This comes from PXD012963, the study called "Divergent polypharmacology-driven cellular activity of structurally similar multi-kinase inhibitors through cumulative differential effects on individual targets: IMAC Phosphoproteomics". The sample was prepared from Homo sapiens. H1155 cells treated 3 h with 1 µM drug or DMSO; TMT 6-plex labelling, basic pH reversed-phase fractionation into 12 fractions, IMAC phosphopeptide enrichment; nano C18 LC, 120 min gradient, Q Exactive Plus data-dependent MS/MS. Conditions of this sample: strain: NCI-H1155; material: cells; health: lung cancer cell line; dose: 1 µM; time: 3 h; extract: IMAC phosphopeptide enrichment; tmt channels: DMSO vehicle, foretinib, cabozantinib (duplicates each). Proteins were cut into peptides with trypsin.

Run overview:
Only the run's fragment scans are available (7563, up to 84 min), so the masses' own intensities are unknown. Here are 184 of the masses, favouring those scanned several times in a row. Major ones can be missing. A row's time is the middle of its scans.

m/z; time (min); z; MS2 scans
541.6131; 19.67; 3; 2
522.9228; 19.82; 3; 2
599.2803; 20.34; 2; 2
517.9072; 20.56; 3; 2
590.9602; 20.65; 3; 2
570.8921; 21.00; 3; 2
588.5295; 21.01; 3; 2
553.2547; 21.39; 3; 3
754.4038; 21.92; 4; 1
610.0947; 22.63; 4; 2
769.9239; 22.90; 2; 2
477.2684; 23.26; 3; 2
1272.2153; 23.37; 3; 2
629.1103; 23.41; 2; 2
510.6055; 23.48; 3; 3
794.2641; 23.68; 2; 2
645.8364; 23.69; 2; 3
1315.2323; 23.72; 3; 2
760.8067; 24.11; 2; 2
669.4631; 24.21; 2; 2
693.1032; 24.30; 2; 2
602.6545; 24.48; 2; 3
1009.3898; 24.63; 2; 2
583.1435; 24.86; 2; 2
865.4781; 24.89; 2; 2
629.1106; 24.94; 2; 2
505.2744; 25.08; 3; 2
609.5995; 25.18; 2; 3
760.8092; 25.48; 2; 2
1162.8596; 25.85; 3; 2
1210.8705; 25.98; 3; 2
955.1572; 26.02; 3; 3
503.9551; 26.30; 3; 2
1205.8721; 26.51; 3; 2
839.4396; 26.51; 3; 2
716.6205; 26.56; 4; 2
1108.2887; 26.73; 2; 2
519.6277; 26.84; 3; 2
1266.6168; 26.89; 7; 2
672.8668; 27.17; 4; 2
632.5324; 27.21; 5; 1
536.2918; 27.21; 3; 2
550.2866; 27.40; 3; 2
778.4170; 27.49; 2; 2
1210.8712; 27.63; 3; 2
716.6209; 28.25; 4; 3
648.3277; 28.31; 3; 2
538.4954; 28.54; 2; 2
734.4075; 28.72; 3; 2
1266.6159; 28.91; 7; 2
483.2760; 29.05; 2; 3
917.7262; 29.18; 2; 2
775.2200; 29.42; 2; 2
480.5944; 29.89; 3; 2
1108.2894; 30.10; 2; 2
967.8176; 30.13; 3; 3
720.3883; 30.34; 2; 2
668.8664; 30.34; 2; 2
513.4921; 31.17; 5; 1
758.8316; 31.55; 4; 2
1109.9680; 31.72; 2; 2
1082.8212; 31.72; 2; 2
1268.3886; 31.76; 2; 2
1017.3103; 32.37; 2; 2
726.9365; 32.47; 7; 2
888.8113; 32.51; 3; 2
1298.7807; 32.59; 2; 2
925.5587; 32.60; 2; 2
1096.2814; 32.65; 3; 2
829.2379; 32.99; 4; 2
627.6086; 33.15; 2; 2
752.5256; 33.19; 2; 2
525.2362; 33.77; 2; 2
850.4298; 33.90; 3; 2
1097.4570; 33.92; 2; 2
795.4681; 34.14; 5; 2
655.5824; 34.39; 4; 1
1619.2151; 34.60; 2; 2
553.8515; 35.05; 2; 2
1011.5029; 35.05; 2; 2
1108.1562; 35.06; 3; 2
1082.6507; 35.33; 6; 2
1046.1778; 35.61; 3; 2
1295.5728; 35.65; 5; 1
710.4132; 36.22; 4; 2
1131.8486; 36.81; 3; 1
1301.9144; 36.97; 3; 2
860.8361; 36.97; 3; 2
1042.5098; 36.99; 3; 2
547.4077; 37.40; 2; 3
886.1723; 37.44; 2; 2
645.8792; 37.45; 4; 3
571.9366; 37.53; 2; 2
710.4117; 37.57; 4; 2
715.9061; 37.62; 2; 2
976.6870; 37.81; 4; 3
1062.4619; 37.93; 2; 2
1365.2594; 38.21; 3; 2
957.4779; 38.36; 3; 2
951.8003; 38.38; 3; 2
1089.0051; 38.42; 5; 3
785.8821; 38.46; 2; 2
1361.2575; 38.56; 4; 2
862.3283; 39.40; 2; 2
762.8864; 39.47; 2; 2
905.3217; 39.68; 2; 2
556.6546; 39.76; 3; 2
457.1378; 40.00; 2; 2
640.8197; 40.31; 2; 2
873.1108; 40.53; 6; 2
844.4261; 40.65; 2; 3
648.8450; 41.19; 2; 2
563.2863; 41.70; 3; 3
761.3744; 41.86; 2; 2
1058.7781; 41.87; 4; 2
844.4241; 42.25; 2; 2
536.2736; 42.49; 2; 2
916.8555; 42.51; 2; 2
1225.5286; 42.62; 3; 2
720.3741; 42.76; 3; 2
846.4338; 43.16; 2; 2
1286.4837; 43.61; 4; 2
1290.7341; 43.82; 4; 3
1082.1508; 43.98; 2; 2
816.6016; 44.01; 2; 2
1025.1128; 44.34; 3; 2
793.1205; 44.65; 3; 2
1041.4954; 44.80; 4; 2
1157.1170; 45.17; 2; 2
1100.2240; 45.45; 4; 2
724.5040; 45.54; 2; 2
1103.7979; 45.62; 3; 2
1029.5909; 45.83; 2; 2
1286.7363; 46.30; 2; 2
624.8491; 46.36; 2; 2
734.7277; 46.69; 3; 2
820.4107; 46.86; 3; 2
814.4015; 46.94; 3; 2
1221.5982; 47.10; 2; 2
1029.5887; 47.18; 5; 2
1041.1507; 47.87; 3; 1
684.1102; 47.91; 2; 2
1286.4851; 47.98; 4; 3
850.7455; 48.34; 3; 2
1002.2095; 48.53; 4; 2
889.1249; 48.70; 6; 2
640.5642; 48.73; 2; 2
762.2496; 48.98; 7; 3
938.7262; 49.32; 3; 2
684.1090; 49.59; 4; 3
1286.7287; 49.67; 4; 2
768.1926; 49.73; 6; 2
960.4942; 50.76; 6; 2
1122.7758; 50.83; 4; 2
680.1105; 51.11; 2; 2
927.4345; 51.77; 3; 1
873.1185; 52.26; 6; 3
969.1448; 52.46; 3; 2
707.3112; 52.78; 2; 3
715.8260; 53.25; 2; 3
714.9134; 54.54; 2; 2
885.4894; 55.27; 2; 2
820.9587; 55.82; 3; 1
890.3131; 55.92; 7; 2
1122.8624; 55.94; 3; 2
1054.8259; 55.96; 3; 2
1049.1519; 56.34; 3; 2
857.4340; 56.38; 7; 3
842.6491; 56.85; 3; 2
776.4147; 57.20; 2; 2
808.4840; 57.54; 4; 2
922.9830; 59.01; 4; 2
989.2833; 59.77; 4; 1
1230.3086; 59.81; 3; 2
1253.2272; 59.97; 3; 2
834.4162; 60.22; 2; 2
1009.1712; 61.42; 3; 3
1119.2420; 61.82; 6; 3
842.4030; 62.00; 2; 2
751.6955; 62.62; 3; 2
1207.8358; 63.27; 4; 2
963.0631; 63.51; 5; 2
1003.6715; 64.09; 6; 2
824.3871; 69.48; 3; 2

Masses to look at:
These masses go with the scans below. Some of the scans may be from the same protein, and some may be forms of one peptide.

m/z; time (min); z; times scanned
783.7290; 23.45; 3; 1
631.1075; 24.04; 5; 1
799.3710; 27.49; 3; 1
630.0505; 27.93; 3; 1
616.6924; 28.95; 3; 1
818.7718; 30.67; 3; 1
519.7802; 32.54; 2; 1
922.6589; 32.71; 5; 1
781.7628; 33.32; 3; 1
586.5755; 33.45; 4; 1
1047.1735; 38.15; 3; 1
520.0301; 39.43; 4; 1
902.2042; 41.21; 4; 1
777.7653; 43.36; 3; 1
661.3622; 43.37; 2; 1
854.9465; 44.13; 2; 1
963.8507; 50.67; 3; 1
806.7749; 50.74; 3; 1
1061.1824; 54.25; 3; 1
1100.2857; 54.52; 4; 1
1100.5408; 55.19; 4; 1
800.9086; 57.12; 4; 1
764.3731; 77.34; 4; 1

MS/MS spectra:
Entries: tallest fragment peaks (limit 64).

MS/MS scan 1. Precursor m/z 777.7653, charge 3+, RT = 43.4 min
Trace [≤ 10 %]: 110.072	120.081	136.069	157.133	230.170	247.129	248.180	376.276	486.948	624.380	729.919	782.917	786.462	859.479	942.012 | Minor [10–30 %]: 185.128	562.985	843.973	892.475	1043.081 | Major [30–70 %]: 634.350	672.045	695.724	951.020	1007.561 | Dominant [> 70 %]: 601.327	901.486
Matched peaks: y2 +LD = 247.129, b8++ = 729.919, b9++ +L = 786.462, b10++ +D = 843.973, b11++ +D = 901.486, b12++ +V = 951.020, b13++ +I = 1007.561, b14++ +A = 1043.081, b11-H2O++ = 892.475, b12-H2O++ = 942.012, internal IA-CO = 157.133, internal IA = 185.128, tag ion = 230.170
Best hit: [TMT6plex]-SRIEQK[TMT6plex]EELDDVIALD
Match probability: 0.90
Protein: SUMO-activating enzyme subunit 2 (UBA2, Q9UBT2)

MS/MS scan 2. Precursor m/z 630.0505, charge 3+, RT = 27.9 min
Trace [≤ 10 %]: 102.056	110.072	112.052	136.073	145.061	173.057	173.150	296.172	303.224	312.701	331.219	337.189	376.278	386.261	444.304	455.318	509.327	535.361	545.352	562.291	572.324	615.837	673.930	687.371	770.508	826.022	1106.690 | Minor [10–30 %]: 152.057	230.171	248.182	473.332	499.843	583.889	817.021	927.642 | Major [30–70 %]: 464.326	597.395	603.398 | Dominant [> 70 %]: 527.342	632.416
Matched peaks: y1 +K[TMT6plex] = 376.278, y2 +P = 473.332, y4 +PK[TMT6plex] = 927.642, y4++ = 464.326, y5++ +A = 499.843, y6++ +A = 535.361, y7++ +P = 583.889, y8++ +P = 632.416, b1 +[TMT6plex]-T = 331.219, b2 +I = 444.304, y2-H2O = 455.318, y9-H3PO4++ = 673.930, b3-H3PO4 = 527.342, a1 = 303.224, precursor-H3PO4+++ = 597.395, internal PPAA = 337.189, tag ion = 230.171
Best hit: [TMT6plex]-TIT[Phospho]PPAAPK[TMT6plex]PK[TMT6plex]
Match probability: 0.99
Protein: PHD finger protein 21A (PHF21A, Q96BD5)

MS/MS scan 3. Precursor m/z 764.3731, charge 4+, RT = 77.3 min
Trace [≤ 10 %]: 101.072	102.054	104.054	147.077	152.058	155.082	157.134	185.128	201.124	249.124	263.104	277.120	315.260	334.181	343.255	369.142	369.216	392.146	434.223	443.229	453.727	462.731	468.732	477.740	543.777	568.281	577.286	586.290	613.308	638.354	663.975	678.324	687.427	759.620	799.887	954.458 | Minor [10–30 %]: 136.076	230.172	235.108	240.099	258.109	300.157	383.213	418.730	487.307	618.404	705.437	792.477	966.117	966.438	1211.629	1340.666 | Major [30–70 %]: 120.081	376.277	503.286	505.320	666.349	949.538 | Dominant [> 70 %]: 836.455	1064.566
Matched peaks: y1 +K[TMT6plex] = 376.277, y2 +E = 505.320, y3 +L = 618.404, y4 +S = 705.437, y5 +S = 792.477, b1 +[TMT6plex]-L = 343.255, b2 +C[Carbamidomethyl] = 503.286, b3 +Y = 666.349, b5 +VA = 836.455, b6 +L = 949.538, b7 +D = 1064.566, b8 +F = 1211.629, b9 +E = 1340.666, y2-H2O = 487.307, y4-H2O = 687.427, a1 = 315.260, a3 = 638.354, internal AL-CO = 157.134, internal AL = 185.128, internal SL = 201.124, internal DF-CO = 235.108, internal EQ-H2O = 240.099, internal FE-CO = 249.124, internal EQ = 258.109, internal DF = 263.104, internal FE = 277.120, internal ALD = 300.157, internal DFE = 392.146, Q immonium = 101.072, E immonium = 102.054, M immonium = 104.054, F immonium = 120.081, Y immonium = 136.076, tag ion = 230.172
Best hit: [TMT6plex]-LC[Carbamidomethyl]YVALDFEQEMAM[Oxidation]AASSSSLEK[TMT6plex]
Match probability: 0.55
Alternatives: [TMT6plex]-LC[Carbamidomethyl]YVALDFEQEM[Oxidation]AMAASSSSLEK[TMT6plex], 0.45
Positional isomers that this scan does not fully resolve.
Protein: POTE ankyrin domain family member I (POTEI, P0CG38)

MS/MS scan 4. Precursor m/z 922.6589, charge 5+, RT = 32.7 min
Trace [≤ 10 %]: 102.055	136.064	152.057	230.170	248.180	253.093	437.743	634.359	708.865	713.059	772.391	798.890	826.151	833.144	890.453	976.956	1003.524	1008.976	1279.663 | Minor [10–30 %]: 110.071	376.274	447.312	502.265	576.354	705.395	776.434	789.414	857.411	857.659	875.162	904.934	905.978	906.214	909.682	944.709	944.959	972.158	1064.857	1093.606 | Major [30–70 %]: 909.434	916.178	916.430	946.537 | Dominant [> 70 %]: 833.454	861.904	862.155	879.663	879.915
Matched peaks: y1 +K[TMT6plex] = 376.274, y2 +A = 447.312, y3 +E = 576.354, y4 +E = 705.395, y5 +A = 776.434, y6 +G = 833.454, y7 +L = 946.537, y8 +F = 1093.606, y10 +DA = 1279.663, y11++ +H = 708.865, b5++ = 437.743, b6 +E = 1003.524, b6++ = 502.265, b11++ = 772.391, b14+++ +K[TMT6plex]VH = 713.059, b16+++ +ND = 789.414, b21+++ = 972.158, b23+++ +YD = 1064.857, E immonium = 102.055, H immonium = 110.071, tag ion = 230.170
Best hit: [TMT6plex]-DRVHHEPQLSDK[TMT6plex]VHNDAQSFDYDHDAFLGAEEAK[TMT6plex] picked at isotope +1
Match probability: 0.55
Alternatives: [TMT6plex]-DRVHHEPQLSDK[TMT6plex]VHN[Deamidated]DAQSFDYDHDAFLGAEEAK[TMT6plex], 0.35; [TMT6plex]-DRVHHEPQLSDK[TMT6plex]VHNDAQ[Deamidated]SFDYDHDAFLGAEEAK[TMT6plex], 0.05
Either deamidation, or the instrument picked a heavier isotope.
Protein: Calumenin (CALU, O43852)

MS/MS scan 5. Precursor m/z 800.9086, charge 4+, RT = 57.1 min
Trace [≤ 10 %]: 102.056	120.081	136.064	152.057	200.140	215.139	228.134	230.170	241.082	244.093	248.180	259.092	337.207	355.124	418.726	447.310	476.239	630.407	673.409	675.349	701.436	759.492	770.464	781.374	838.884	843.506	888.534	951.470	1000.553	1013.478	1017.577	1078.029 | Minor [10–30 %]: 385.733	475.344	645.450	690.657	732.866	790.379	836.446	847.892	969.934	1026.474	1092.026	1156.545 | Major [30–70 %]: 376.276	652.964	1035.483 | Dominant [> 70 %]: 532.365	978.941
Matched peaks: y1 +K[TMT6plex] = 376.276, y2 +V = 475.344, y3 +G = 532.365, y4 +L = 645.450, y5 +N = 759.492, y6 +E = 888.534, y7 +E = 1017.577, b5 = 836.446, b5++ = 418.726, b6 +D = 951.470, b6++ = 476.239, b9++ +RLE = 675.349, b10++ +D = 732.866, b11++ +D = 790.379, b12++ +D = 847.892, b14++ +FD = 978.941, b14+++ = 652.964, b15++ +L = 1035.483, b15+++ = 690.657, b16++ +I = 1092.026, b17++ +E = 1156.545, y7-NH3 = 1000.553, b11-H2O++ = 781.374, b12-H2O++ = 838.884, b14-H2O++ = 969.934, b15-H2O++ = 1026.474, internal NL-CO = 200.140, internal NL = 228.134, internal EE-H2O = 241.082, internal EN = 244.093, internal EE = 259.092, E immonium = 102.056, F immonium = 120.081, tag ion = 230.170
Best hit: [TMT6plex]-RTSFDDRLEDDDFDLIEENLGVK[TMT6plex] picked at isotope +1
Match probability: 0.99
Protein: Transcription elongation factor SPT6 (SUPT6H, Q7KZ85)

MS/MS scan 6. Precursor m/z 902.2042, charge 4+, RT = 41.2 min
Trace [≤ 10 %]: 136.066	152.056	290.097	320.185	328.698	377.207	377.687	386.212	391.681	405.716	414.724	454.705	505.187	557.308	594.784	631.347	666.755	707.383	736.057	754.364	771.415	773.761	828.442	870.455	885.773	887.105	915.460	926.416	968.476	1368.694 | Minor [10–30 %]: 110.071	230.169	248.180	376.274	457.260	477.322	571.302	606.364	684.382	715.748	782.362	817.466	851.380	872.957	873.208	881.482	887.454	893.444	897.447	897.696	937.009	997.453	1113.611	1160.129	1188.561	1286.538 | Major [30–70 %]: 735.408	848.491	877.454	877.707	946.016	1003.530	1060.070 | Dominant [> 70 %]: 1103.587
Matched peaks: y1 +K[TMT6plex] = 376.274, y2 +T = 477.322, y3 +E = 606.364, y4 +E = 735.408, y5 +L = 848.491, y7 +HQ = 1113.611, y7++ = 557.308, y9++ +YK[TMT6plex] = 817.466, y11++ +EQ = 946.016, y12++ +D = 1003.530, y13++ +L = 1060.070, y14++ +S = 1103.587, y14+++ = 736.057, y15++ +I = 1160.129, y15+++ = 773.761, y20++ = 1368.694, b5 = 782.362, b7 +SG = 926.416, b8 +A = 997.453, b11 +SSD = 1286.538, y11-H2O++ = 937.009, b3-H3PO4 = 457.260, b4-H3PO4 = 571.302, b5-H3PO4 = 684.382, b6-H3PO4 = 771.415, b6-H2O = 851.380, b7-H3PO4 = 828.442, b11-H3PO4 = 1188.561, a5 = 754.364, precursor-H3PO4++++ = 877.454, precursor-H2O++++ = 897.447, precursor-NH3++++ = 897.696, internal SSD = 290.097, H immonium = 110.071, tag ion = 230.169, precursor-H3PO4++++ iso1 = 877.707
Best hit: [TMT6plex]-TGS[Phospho]NISGASSDISLDEQYK[TMT6plex]HQLEETK[TMT6plex] picked at isotope +1
Match probability: 0.80
Alternatives: [TMT6plex]-T[Phospho]GSNISGASSDISLDEQYK[TMT6plex]HQLEETK[TMT6plex] picked at isotope +1, 0.15
Positional isomers that this scan does not fully resolve.
Protein: Oxysterol-binding protein 1 (OSBP, P22059)

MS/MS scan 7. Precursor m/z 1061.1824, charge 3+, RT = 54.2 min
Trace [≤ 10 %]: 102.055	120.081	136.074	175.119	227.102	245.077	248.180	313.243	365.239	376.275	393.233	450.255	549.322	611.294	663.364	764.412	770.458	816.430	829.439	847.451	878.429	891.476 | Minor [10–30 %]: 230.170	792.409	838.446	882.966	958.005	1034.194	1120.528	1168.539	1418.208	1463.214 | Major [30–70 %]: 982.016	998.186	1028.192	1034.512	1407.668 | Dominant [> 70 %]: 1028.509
Matched peaks: y1 +R = 175.119, y4 +SWY = 611.294, y9 = 1168.539, y12 +PAA = 1407.668, y13++ +K[TMT6plex] = 882.966, y15++ +PT = 982.016, b1 +[TMT6plex]-Y = 393.233, b2 +G = 450.255, b3 +V = 549.322, b4 +N = 663.364, b5 +E = 792.409, b6 +V = 891.476, b8-H3PO4 = 1120.528, b11-H3PO4++ = 838.446, b11-H2O++ = 878.429, b14-H3PO4++ = 958.005, a1 = 365.239, a5 = 764.412, precursor-H3PO4+++ = 1028.192, internal PE = 227.102, E immonium = 102.055, F immonium = 120.081, Y immonium = 136.074, tag ion = 230.170
Best hit: [TMT6plex]-YGVNEVC[Carbamidomethyl]S[Phospho]PTK[TMT6plex]PAAPFSPESWYR picked at isotope +1
Match probability: 0.99
Protein: Kinesin-like protein KIF26B (KIF26B, Q2KJY2)

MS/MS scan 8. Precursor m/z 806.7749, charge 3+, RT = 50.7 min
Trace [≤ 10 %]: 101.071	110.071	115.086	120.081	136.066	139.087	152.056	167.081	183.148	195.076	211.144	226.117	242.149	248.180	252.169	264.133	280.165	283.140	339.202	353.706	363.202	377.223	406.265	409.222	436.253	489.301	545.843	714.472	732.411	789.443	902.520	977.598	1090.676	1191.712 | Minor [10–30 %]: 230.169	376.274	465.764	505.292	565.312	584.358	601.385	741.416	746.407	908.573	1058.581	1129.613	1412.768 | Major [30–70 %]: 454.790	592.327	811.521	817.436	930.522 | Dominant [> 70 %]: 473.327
Matched peaks: y1 +K[TMT6plex] = 376.274, y2 +P = 473.327, y3 +Q = 601.385, y4 +L = 714.472, y5 +P = 811.521, y5++ = 406.265, y6 +P = 908.573, y6++ = 454.790, b2 +[TMT6plex]-FQ = 505.292, b3 +S = 592.327, b5 +PQ = 817.436, b6 +I = 930.522, b7 +Q = 1058.581, b8 +A = 1129.613, y3-NH3 = 584.358, y7-H3PO4 = 977.598, y7-H3PO4++ = 489.301, y8-H3PO4 = 1090.676, y8-H3PO4++ = 545.843, b11-H3PO4 = 1412.768, a5 = 789.443, internal PL-CO = 183.148, internal PL = 211.144, internal PQ = 226.117, internal QI = 242.149, internal PQI = 339.202, internal PPLQ = 436.253, Q immonium = 101.071, F immonium = 120.081, tag ion = 230.169
Best hit: [TMT6plex]-FQSPQIQATIS[Phospho]PPLQPK[TMT6plex]
Match probability: 0.99
Protein: ATP-dependent RNA helicase DHX29 (DHX29, Q7Z478)

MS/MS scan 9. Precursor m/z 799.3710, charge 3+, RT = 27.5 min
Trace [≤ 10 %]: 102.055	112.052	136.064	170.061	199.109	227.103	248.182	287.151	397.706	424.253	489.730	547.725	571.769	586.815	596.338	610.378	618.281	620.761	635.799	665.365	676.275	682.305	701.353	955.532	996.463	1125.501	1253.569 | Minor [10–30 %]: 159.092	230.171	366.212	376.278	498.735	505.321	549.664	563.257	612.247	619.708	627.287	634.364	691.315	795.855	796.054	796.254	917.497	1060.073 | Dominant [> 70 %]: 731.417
Matched peaks: y1 +K[TMT6plex] = 376.278, y2 +E = 505.321, y3 +E = 634.364, y4 +P = 731.417, y4++ = 366.212, y5 +W = 917.497, b2 +[TMT6plex]-GH = 424.253, b4 +TA = 596.338, b8++ = 547.725, b9++ +E = 612.247, b10++ +Q = 676.275, b5-H3PO4 = 665.365, b6-H3PO4++ = 397.706, b8-H3PO4 = 996.463, b8-H3PO4++ = 498.735, b9-H3PO4 = 1125.501, b9-H3PO4++ = 563.257, b10-H3PO4 = 1253.569, b10-H3PO4++ = 627.287, b11-H3PO4++ = 691.315, internal PE-CO = 199.109, internal PE = 227.103, E immonium = 102.055, W immonium = 159.092, tag ion = 230.171
Best hit: [TMT6plex]-GHTAS[Phospho]ESDEQQWPEEK[TMT6plex]
Match probability: 0.90
Alternatives: [TMT6plex]-GHTASES[Phospho]DEQQWPEEK[TMT6plex], 0.05
Positional isomers that this scan does not fully resolve.
Protein: Sister chromatid cohesion protein PDS5 homolog B (PDS5B, Q9NTI5)

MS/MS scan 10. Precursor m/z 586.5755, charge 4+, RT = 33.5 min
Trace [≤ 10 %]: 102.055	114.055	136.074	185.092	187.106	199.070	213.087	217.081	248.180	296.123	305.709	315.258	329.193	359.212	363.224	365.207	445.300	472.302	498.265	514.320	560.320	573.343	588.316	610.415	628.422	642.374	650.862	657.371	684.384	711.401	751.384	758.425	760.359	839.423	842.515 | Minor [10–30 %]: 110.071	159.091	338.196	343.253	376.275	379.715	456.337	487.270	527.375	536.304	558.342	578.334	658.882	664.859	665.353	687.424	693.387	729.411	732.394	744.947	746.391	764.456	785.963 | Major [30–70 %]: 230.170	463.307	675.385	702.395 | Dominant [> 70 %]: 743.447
Matched peaks: y1 +K[TMT6plex] = 376.275, y2 +S = 463.307, y3 +D = 578.334, y4 +P = 675.385, y4++ = 338.196, y9++ = 751.384, b1 +[TMT6plex]-I = 343.253, b2 +L = 456.337, b3 +A = 527.375, b4 +T = 628.422, b5 +D = 743.447, b6 +V = 842.515, b9++ +SSK[TMT6plex] = 687.424, y2-H2O = 445.300, y3-H2O = 560.320, y4-H2O = 657.371, y4-H2O++ = 329.193, y5-H3PO4 = 758.425, y5-H3PO4++ = 379.715, y8-H3PO4++ = 658.882, y9-H3PO4++ = 702.395, b4-H2O = 610.415, b11-H3PO4++ = 785.963, a1 = 315.258, internal PD-CO = 185.092, internal VS = 187.106, internal TD-H2O = 199.070, internal PD = 213.087, internal TD = 217.081, tag ion = 230.170
Best hit: [TMT6plex]-ILATDVSSK[TMT6plex]NT[Phospho]PDSK[TMT6plex]
Match probability: 0.98
Protein: Centromere protein C (CENPC, Q03188)

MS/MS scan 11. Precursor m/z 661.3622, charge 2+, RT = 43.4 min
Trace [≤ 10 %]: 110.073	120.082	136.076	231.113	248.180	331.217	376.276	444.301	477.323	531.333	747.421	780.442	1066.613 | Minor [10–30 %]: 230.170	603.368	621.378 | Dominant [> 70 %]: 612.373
Matched peaks: y1 +K[TMT6plex] = 376.276, y2 +T = 477.323, b1 +[TMT6plex]-T = 331.217, b2 +L = 444.301, b3 +S = 531.333, y5-H3PO4 = 780.442, b5-H3PO4 = 747.421, precursor-H3PO4++ = 612.373, F immonium = 120.082, tag ion = 230.170
Best hit: [TMT6plex]-TLSFS[Phospho]TK[TMT6plex]
Match probability: 0.98
Protein: Kinesin-like protein KIF26B (KIF26B, Q2KJY2)

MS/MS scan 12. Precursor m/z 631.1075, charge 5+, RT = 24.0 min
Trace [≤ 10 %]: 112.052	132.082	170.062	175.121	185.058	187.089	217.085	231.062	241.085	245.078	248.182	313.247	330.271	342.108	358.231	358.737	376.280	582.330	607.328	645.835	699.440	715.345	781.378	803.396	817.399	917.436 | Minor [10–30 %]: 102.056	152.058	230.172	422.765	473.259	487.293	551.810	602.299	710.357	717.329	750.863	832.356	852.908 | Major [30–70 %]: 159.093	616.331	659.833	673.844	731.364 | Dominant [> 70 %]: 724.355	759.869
Matched peaks: y1 +R = 175.121, y4++ +PSK[TMT6plex] = 358.737, y5++ +Q = 422.765, y6++ +E = 487.293, y7++ +E = 551.810, y8++ +E = 616.331, y9++ +D = 673.844, y10++ +D = 731.364, y11++ +G = 759.869, y12++ +W = 852.908, y13++ +E = 917.436, b2 +[TMT6plex]-GA = 358.231, b3 +D = 473.259, b4 +E = 602.299, b5 +D = 717.329, b6 +D = 832.356, b8++ +EK[TMT6plex] = 659.833, b9++ +E = 724.355, b10++ +W = 817.399, y4-NH3 = 699.440, y8-H2O++ = 607.328, y11-H2O++ = 750.863, b9-H2O++ = 715.345, internal DE-CO = 217.085, internal DD = 231.062, internal DE = 245.078, E immonium = 102.056, W immonium = 159.093, tag ion = 230.172
Best hit: [TMT6plex]-GADEDDEK[TMT6plex]EWGDDEEEQPSK[TMT6plex]R
Match probability: 0.99
Protein: Spliceosome associated factor 3, U4/U6 recycling protein (SART3, Q15020)

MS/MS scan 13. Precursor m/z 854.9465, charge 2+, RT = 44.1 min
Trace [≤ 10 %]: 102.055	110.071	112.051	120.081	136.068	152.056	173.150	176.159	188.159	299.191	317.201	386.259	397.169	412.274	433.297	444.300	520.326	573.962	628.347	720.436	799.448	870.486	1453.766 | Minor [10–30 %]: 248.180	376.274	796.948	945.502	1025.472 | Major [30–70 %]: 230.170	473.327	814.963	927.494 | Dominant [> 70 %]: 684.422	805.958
Matched peaks: y1 +K[TMT6plex] = 376.274, y2 +P = 473.327, y4 +PN = 684.422, y5 +D = 799.448, y6 +A = 870.486, b1 +[TMT6plex]-S[Phospho] = 397.169, b7 = 1025.472, b2-H3PO4 = 412.274, b4-H3PO4 = 628.347, b7-H3PO4 = 927.494, precursor-H3PO4++ = 805.958, E immonium = 102.055, tag ion = 230.170
Best hit: [TMT6plex]-S[Phospho]LSELADPNPK[TMT6plex]
Match probability: 0.90
Alternatives: [TMT6plex]-SLS[Phospho]ELADPNPK[TMT6plex], 0.10
Positional isomers that this scan does not fully resolve.
Protein: PH and SEC7 domain-containing protein 1 (PSD, A5PKW4)

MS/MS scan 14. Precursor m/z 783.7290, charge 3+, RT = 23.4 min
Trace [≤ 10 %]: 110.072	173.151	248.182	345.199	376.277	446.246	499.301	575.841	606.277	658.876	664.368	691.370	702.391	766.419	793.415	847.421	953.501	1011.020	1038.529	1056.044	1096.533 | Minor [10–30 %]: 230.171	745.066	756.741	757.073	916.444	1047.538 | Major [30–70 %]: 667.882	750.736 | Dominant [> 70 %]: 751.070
Matched peaks: y1 +K[TMT6plex] = 376.277, y3 +C[Carbamidomethyl]Q = 664.368, y4 +E = 793.415, y5++ +K[TMT6plex] = 575.841, y7++ +PS = 667.882, b1 +[TMT6plex]-D = 345.199, b2 +T = 446.246, b3 +C[Carbamidomethyl] = 606.277, b5 +IQ = 847.421, y7-H2O++ = 658.876, y8-H3PO4++ = 702.391, y9-H3PO4++ = 766.419, y12-H3PO4++ = 953.501, b6-H3PO4 = 916.444, precursor-H3PO4+++ = 750.736, tag ion = 230.171, precursor-H3PO4+++ iso1 = 751.070
Best hit: [TMT6plex]-DTC[Carbamidomethyl]IQS[Phospho]PSK[TMT6plex]EC[Carbamidomethyl]QK[TMT6plex] picked at isotope +1
Match probability: 0.98
Protein: Centromere protein C (CENPC, Q03188)

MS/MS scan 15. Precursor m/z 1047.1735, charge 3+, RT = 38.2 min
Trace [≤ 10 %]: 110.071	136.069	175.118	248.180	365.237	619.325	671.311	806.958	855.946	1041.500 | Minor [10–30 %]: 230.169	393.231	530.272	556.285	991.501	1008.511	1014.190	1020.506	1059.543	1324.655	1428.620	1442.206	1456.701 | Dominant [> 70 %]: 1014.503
Matched peaks: y1 +R = 175.118, y4 +SFF = 556.285, y5 +D = 671.311, y12 = 1428.620, b1 +[TMT6plex]-Y = 393.231, b3 +PE = 619.325, b10++ = 855.946, b13++ +PSS = 991.501, y21-H3PO4++ = 1324.655, b7-H3PO4 = 1059.543, b7-H3PO4++ = 530.272, b10-H3PO4++ = 806.958, a1 = 365.237, tag ion = 230.169
Best hit: [TMT6plex]-YPESNRT[Phospho]PVK[TMT6plex]PSSVEEEDSFFR picked at isotope +1
Match probability: 0.75
Alternatives: [TMT6plex]-YPES[Phospho]NRTPVK[TMT6plex]PSSVEEEDSFFR picked at isotope +1, 0.15
Positional isomers that this scan does not fully resolve.
Protein: AF4/FMR2 family member 4 (AFF4, Q9UHB7)

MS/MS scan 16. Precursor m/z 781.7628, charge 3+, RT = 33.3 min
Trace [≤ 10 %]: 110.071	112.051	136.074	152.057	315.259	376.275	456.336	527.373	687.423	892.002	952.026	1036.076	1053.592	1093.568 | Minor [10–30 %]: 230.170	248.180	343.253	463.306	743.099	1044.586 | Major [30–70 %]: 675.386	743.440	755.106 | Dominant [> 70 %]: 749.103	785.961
The same neutral mass as scan 10, in a different charge state and at about the same time. Shared peaks include scan 10's b1, b2, b3, b5, b9++, y1, y2 and y4.
Matched peaks: y1 +K[TMT6plex] = 376.275, y2 +S = 463.306, y4 +PD = 675.386, b1 +[TMT6plex]-I = 343.253, b2 +L = 456.336, b3 +A = 527.373, b5 +TD = 743.440, b9++ = 687.423, y14-H3PO4++ = 952.026, b11-H3PO4++ = 785.961, b13-H3PO4++ = 892.002, a1 = 315.259, precursor-H3PO4+++ = 749.103, tag ion = 230.170
Best hit: [TMT6plex]-ILATDVSSK[TMT6plex]NT[Phospho]PDSK[TMT6plex]
Match probability: 0.95
Protein: Centromere protein C (CENPC, Q03188)

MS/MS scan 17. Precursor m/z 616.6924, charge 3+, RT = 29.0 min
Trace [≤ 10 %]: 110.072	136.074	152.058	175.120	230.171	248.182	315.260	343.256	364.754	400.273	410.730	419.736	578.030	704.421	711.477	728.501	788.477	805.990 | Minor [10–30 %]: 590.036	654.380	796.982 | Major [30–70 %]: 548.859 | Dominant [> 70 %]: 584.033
Matched peaks: y1 +R = 175.120, y4 +PVK[TMT6plex] = 728.501, y4++ = 364.754, y5++ +A = 400.273, y8++ +PSL = 548.859, b1 +[TMT6plex]-L = 343.256, y4-NH3 = 711.477, y11-H3PO4++ = 704.421, b4-H3PO4 = 654.380, a1 = 315.260, precursor-H3PO4+++ = 584.033, tag ion = 230.171
Best hit: [TMT6plex]-LNQS[Phospho]PSLAPVK[TMT6plex]R
Match probability: 0.90
Protein: Activity-dependent neuroprotector homeobox protein (ADNP, Q9H2P0)

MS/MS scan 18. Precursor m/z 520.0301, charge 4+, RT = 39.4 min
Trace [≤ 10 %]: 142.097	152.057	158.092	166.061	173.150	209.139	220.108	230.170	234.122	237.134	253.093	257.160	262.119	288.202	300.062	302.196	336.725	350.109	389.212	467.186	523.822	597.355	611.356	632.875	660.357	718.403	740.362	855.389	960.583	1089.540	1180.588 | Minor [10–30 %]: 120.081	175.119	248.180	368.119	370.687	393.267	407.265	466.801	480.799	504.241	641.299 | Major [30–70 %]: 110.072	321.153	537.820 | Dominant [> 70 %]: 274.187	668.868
Matched peaks: -
Best hit: no confident match

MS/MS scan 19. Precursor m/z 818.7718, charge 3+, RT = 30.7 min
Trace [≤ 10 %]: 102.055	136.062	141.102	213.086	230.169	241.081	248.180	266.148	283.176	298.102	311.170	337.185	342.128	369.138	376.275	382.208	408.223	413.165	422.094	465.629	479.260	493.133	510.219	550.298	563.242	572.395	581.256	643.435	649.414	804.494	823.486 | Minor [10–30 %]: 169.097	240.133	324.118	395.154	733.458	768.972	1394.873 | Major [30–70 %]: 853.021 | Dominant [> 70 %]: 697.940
Matched peaks: y1 +K[TMT6plex] = 376.275, y3 +PV = 572.395, y4 +A = 643.435, y8++ = 649.414, y9 +P = 1394.873, y9++ = 697.940, y10++ +A = 733.458, y11++ +A = 768.972, y12++ +A = 804.494, y13++ +P = 853.021, b2-H3PO4 = 241.081, b3-H3PO4 = 342.128, b3-H2O = 422.094, b4-H3PO4 = 413.165, b4-H2O = 493.133, b5-H3PO4 = 510.219, b6-H3PO4 = 581.256, internal AP-CO = 141.102, internal AP = 169.097, internal APA = 240.133, internal APP = 266.148, internal APAA = 311.170, internal PAAP = 337.185, internal PAAPA = 408.223, internal PAAPAA = 479.260, internal PPAEK[TMT6plex]A = 823.486, E immonium = 102.055, tag ion = 230.169
Best hit: [Acetyl]-S[Phospho]ETAPAAPAAAPPAEK[TMT6plex]APVK[TMT6plex]
Match probability: 0.85
Alternatives: [Acetyl]-SET[Phospho]APAAPAAAPPAEK[TMT6plex]APVK[TMT6plex], 0.10
Positional isomers that this scan does not fully resolve.
Protein: Histone H1.2 (H1-2, P16403)

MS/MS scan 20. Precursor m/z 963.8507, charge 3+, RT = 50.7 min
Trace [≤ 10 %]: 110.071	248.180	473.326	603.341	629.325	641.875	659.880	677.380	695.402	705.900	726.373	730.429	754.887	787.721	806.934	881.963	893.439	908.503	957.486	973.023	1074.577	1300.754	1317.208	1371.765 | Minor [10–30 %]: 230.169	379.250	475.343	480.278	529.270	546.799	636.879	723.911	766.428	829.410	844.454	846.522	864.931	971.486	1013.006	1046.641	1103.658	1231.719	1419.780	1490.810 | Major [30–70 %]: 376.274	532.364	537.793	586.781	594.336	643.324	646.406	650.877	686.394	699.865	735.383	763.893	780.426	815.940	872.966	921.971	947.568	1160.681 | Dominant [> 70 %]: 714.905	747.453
Matched peaks: y1 +K[TMT6plex] = 376.274, y2 +V = 475.343, y3 +G = 532.364, y4 +N = 646.406, y5 +T = 747.453, y6 +V = 846.522, y7 +T = 947.568, y8 +V = 1046.641, y9 +G = 1103.658, y10 +G = 1160.681, y11 +A = 1231.719, y13 +GM = 1419.780, y14 +A = 1490.810, b5++ = 529.270, b6++ +D = 586.781, b7++ +L = 643.324, b8++ +L = 699.865, b9++ +A = 735.383, b10++ +G = 763.893, b11++ +M = 829.410, b12++ +A = 864.931, b13++ +G = 893.439, b15++ +GV = 971.486, y5-NH3 = 730.429, b3-H3PO4++ = 379.250, b5-H3PO4++ = 480.278, b6-H3PO4 = 1074.577, b6-H3PO4++ = 537.793, b7-H3PO4++ = 594.336, b8-H3PO4 = 1300.754, b8-H3PO4++ = 650.877, b9-H3PO4++ = 686.394, b9-H2O++ = 726.373, b10-H3PO4++ = 714.905, b10-H2O++ = 754.887, b11-H3PO4++ = 780.426, b12-H3PO4++ = 815.940, b13-H3PO4++ = 844.454, b14-H3PO4++ = 872.966, b16-H3PO4++ = 973.023, b16-H2O++ = 1013.006, tag ion = 230.169
Best hit: [TMT6plex]-T[Phospho]K[TMT6plex]SSDDLLAGMAGGVTVTNGVK[TMT6plex] picked at isotope +1
Match probability: 0.80
Alternatives: [TMT6plex]-TK[TMT6plex]S[Phospho]SDDLLAGMAGGVTVTNGVK[TMT6plex] picked at isotope +1, 0.20
Positional isomers that this scan does not fully resolve.
Protein: Cytospin-A (SPECC1L, Q69YQ0)

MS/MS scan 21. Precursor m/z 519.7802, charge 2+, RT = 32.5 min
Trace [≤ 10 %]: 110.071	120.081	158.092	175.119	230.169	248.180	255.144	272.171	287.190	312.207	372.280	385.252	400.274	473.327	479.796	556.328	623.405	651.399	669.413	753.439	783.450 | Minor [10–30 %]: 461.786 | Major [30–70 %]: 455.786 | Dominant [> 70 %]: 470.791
Matched peaks: y1 +R = 175.119, y2 +P = 272.171, y3 +L = 385.252, b1 +[TMT6plex]-G = 287.190, b2 +I = 400.274, y1-NH3 = 158.092, y2-NH3 = 255.144, b4-H3PO4 = 556.328, b5-H3PO4 = 669.413, a2 = 372.280, precursor-H3PO4++ = 470.791, tag ion = 230.169
Best hit: [TMT6plex]-GISS[Phospho]LPR
Match probability: 0.55
Alternatives: [TMT6plex]-GIS[Phospho]SLPR, 0.45
Positional isomers that this scan does not fully resolve.
Protein: LIM domain only protein 7 (LMO7, Q8WWI1)

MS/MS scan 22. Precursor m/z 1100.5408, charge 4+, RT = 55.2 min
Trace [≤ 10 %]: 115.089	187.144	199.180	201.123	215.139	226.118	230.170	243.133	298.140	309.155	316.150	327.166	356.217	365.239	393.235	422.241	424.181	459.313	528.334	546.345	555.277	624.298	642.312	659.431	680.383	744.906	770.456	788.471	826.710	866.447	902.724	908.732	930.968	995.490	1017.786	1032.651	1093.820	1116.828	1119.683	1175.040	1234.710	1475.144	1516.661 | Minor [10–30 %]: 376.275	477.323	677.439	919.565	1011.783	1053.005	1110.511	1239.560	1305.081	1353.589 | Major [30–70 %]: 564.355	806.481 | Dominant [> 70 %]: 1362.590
Matched peaks: y1 +K[TMT6plex] = 376.275, y2 +T = 477.323, y3 +S = 564.355, y4 +L = 677.439, y5 +E = 806.481, y6 +I = 919.565, y7 +L = 1032.651, y8 +S = 1119.683, y9 +D = 1234.710, b8++ = 680.383, b9++ +E = 744.906, b12++ +GGE = 866.447, b13++ +E = 930.968, b14++ +E = 995.490, b15++ +D = 1053.005, b16++ +D = 1110.511, b17++ +E = 1175.040, b18++ +E = 1239.560, b18+++ = 826.710, b19++ +M = 1305.081, b20++ +D = 1362.590, b20+++ = 908.732, b22++ +PQ = 1475.144, y2-H2O = 459.313, y3-H2O = 546.345, y4-H2O = 659.431, y5-H2O = 788.471, b20-H2O++ = 1353.589, b23-H2O++ = 1516.661, internal TI-CO = 187.144, internal SL = 201.123, internal TI = 215.139, internal PQ = 226.118, internal IE = 243.133, internal IDS-H2O = 298.140, internal PQT-H2O = 309.155, internal IDS = 316.150, internal PQT = 327.166, internal LIE = 356.217, internal PQTID = 555.277, internal PQTIDS = 642.312, tag ion = 230.170
Best hit: [TMT6plex]-RK[TMT6plex]EAEGTEEGGEEEDDEEMDPQTIDSLIELSTK[TMT6plex] picked at isotope +2
Match probability: 0.98
Protein: Neurosecretory protein VGF (VGF, O15240)

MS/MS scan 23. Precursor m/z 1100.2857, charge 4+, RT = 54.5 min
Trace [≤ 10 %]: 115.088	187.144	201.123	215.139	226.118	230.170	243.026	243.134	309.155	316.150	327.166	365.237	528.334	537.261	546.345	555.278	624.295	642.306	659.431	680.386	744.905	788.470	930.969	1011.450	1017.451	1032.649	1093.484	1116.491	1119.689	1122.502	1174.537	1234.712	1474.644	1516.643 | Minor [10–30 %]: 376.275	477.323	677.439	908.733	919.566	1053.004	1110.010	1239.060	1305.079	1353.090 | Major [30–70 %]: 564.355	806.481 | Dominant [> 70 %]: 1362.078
Matched peaks: y1 +K[TMT6plex] = 376.275, y2 +T = 477.323, y3 +S = 564.355, y4 +L = 677.439, y5 +E = 806.481, y6 +I = 919.566, y7 +L = 1032.649, y8 +S = 1119.689, y9 +D = 1234.712, b8++ = 680.386, b9++ +E = 744.905, b13++ = 930.969, b15++ +ED = 1053.004, b19++ = 1305.079, b20+++ +D = 908.733, b23+++ +PQT = 1017.451, b25+++ +ID = 1093.484, b26+++ +S = 1122.502, y3-H2O = 546.345, y4-H2O = 659.431, y5-H2O = 788.470, internal TI-CO = 187.144, internal SL = 201.123, internal TI = 215.139, internal PQ = 226.118, internal IE = 243.134, internal PQT-H2O = 309.155, internal IDS = 316.150, internal PQT = 327.166, internal PQTID = 555.278, internal PQTIDS = 642.306, tag ion = 230.170
Best hit: [TMT6plex]-RK[TMT6plex]EAEGTEEGGEEEDDEEMDPQTIDSLIELSTK[TMT6plex] picked at isotope +1
Match probability: 0.90
Alternatives: [TMT6plex]-RK[TMT6plex]EAEGTEEGGEEEDDEEMDPQ[Deamidated]TIDSLIELSTK[TMT6plex], 0.10
Either deamidation, or the instrument picked a heavier isotope.
Protein: Neurosecretory protein VGF (VGF, O15240)

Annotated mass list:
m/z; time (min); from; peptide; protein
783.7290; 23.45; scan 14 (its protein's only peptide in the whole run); [TMT6plex]-DTC[Carbamidomethyl]IQS[Phospho]PSK[TMT6plex]EC[Carbamidomethyl]QK[TMT6plex] picked at isotope +1; CENPC (rests on one peptide)
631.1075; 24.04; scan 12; [TMT6plex]-GADEDDEK[TMT6plex]EWGDDEEEQPSK[TMT6plex]R; SART3
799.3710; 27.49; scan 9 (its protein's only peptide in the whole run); [TMT6plex]-GHTAS[Phospho]ESDEQQWPEEK[TMT6plex] (site uncertain); PDS5B (rests on one peptide)
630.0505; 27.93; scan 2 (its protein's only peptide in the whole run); [TMT6plex]-TIT[Phospho]PPAAPK[TMT6plex]PK[TMT6plex]; PHF21A (rests on one peptide)
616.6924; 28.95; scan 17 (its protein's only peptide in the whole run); [TMT6plex]-LNQS[Phospho]PSLAPVK[TMT6plex]R; ADNP (rests on one peptide)
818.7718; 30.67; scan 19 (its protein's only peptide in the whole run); [Acetyl]-S[Phospho]ETAPAAPAAAPPAEK[TMT6plex]APVK[TMT6plex] (site uncertain); H1-2 (rests on one peptide)
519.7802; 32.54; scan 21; [TMT6plex]-GISS[Phospho]LPR (site uncertain); LMO7
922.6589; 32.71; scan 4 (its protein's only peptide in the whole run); [TMT6plex]-DRVHHEPQLSDK[TMT6plex]VHNDAQSFDYDHDAFLGAEEAK[TMT6plex] picked at isotope +1 (uncertain); CALU (rests on one peptide)
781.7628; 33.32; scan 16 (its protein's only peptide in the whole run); [TMT6plex]-ILATDVSSK[TMT6plex]NT[Phospho]PDSK[TMT6plex]; CENPC (rests on one peptide)
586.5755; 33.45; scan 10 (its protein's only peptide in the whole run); [TMT6plex]-ILATDVSSK[TMT6plex]NT[Phospho]PDSK[TMT6plex]; CENPC (rests on one peptide)
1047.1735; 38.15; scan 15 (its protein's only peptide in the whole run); [TMT6plex]-YPESNRT[Phospho]PVK[TMT6plex]PSSVEEEDSFFR picked at isotope +1 (site uncertain); AFF4 (rests on one peptide)
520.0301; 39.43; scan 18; unknown; -
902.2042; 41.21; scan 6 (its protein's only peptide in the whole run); [TMT6plex]-TGS[Phospho]NISGASSDISLDEQYK[TMT6plex]HQLEETK[TMT6plex] picked at isotope +1 (site uncertain); OSBP (rests on one peptide)
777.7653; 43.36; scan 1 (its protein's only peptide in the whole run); [TMT6plex]-SRIEQK[TMT6plex]EELDDVIALD; UBA2 (rests on one peptide)
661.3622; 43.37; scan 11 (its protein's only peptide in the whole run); [TMT6plex]-TLSFS[Phospho]TK[TMT6plex]; KIF26B (rests on one peptide)
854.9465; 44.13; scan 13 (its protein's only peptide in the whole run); [TMT6plex]-S[Phospho]LSELADPNPK[TMT6plex] (site uncertain); PSD (rests on one peptide)
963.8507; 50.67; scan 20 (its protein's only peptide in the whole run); [TMT6plex]-T[Phospho]K[TMT6plex]SSDDLLAGMAGGVTVTNGVK[TMT6plex] picked at isotope +1 (site uncertain); SPECC1L (rests on one peptide)
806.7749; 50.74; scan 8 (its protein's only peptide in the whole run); [TMT6plex]-FQSPQIQATIS[Phospho]PPLQPK[TMT6plex]; DHX29 (rests on one peptide)
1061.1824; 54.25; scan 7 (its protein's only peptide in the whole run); [TMT6plex]-YGVNEVC[Carbamidomethyl]S[Phospho]PTK[TMT6plex]PAAPFSPESWYR picked at isotope +1; KIF26B (rests on one peptide)
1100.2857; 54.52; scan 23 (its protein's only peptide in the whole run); [TMT6plex]-RK[TMT6plex]EAEGTEEGGEEEDDEEMDPQTIDSLIELSTK[TMT6plex] picked at isotope +1; VGF (rests on one peptide)
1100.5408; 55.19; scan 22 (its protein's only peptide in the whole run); [TMT6plex]-RK[TMT6plex]EAEGTEEGGEEEDDEEMDPQTIDSLIELSTK[TMT6plex] picked at isotope +2; VGF (rests on one peptide)
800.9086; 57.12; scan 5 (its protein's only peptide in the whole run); [TMT6plex]-RTSFDDRLEDDDFDLIEENLGVK[TMT6plex] picked at isotope +1; SUPT6H (rests on one peptide)
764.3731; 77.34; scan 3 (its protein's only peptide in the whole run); [TMT6plex]-LC[Carbamidomethyl]YVALDFEQEMAM[Oxidation]AASSSSLEK[TMT6plex] (site uncertain); POTEI (rests on one peptide)

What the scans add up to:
- Scans 7 and 11: 2 peptides of Kinesin-like protein KIF26B (KIF26B, Q2KJY2). These scans cover residues 20-42 and 1755-1761 of its 2108 residues.
- Scans 10, 14 and 16: 2 peptides of Centromere protein C (CENPC, Q03188). These scans cover residues 68-80 and 120-134 of its 943 residues.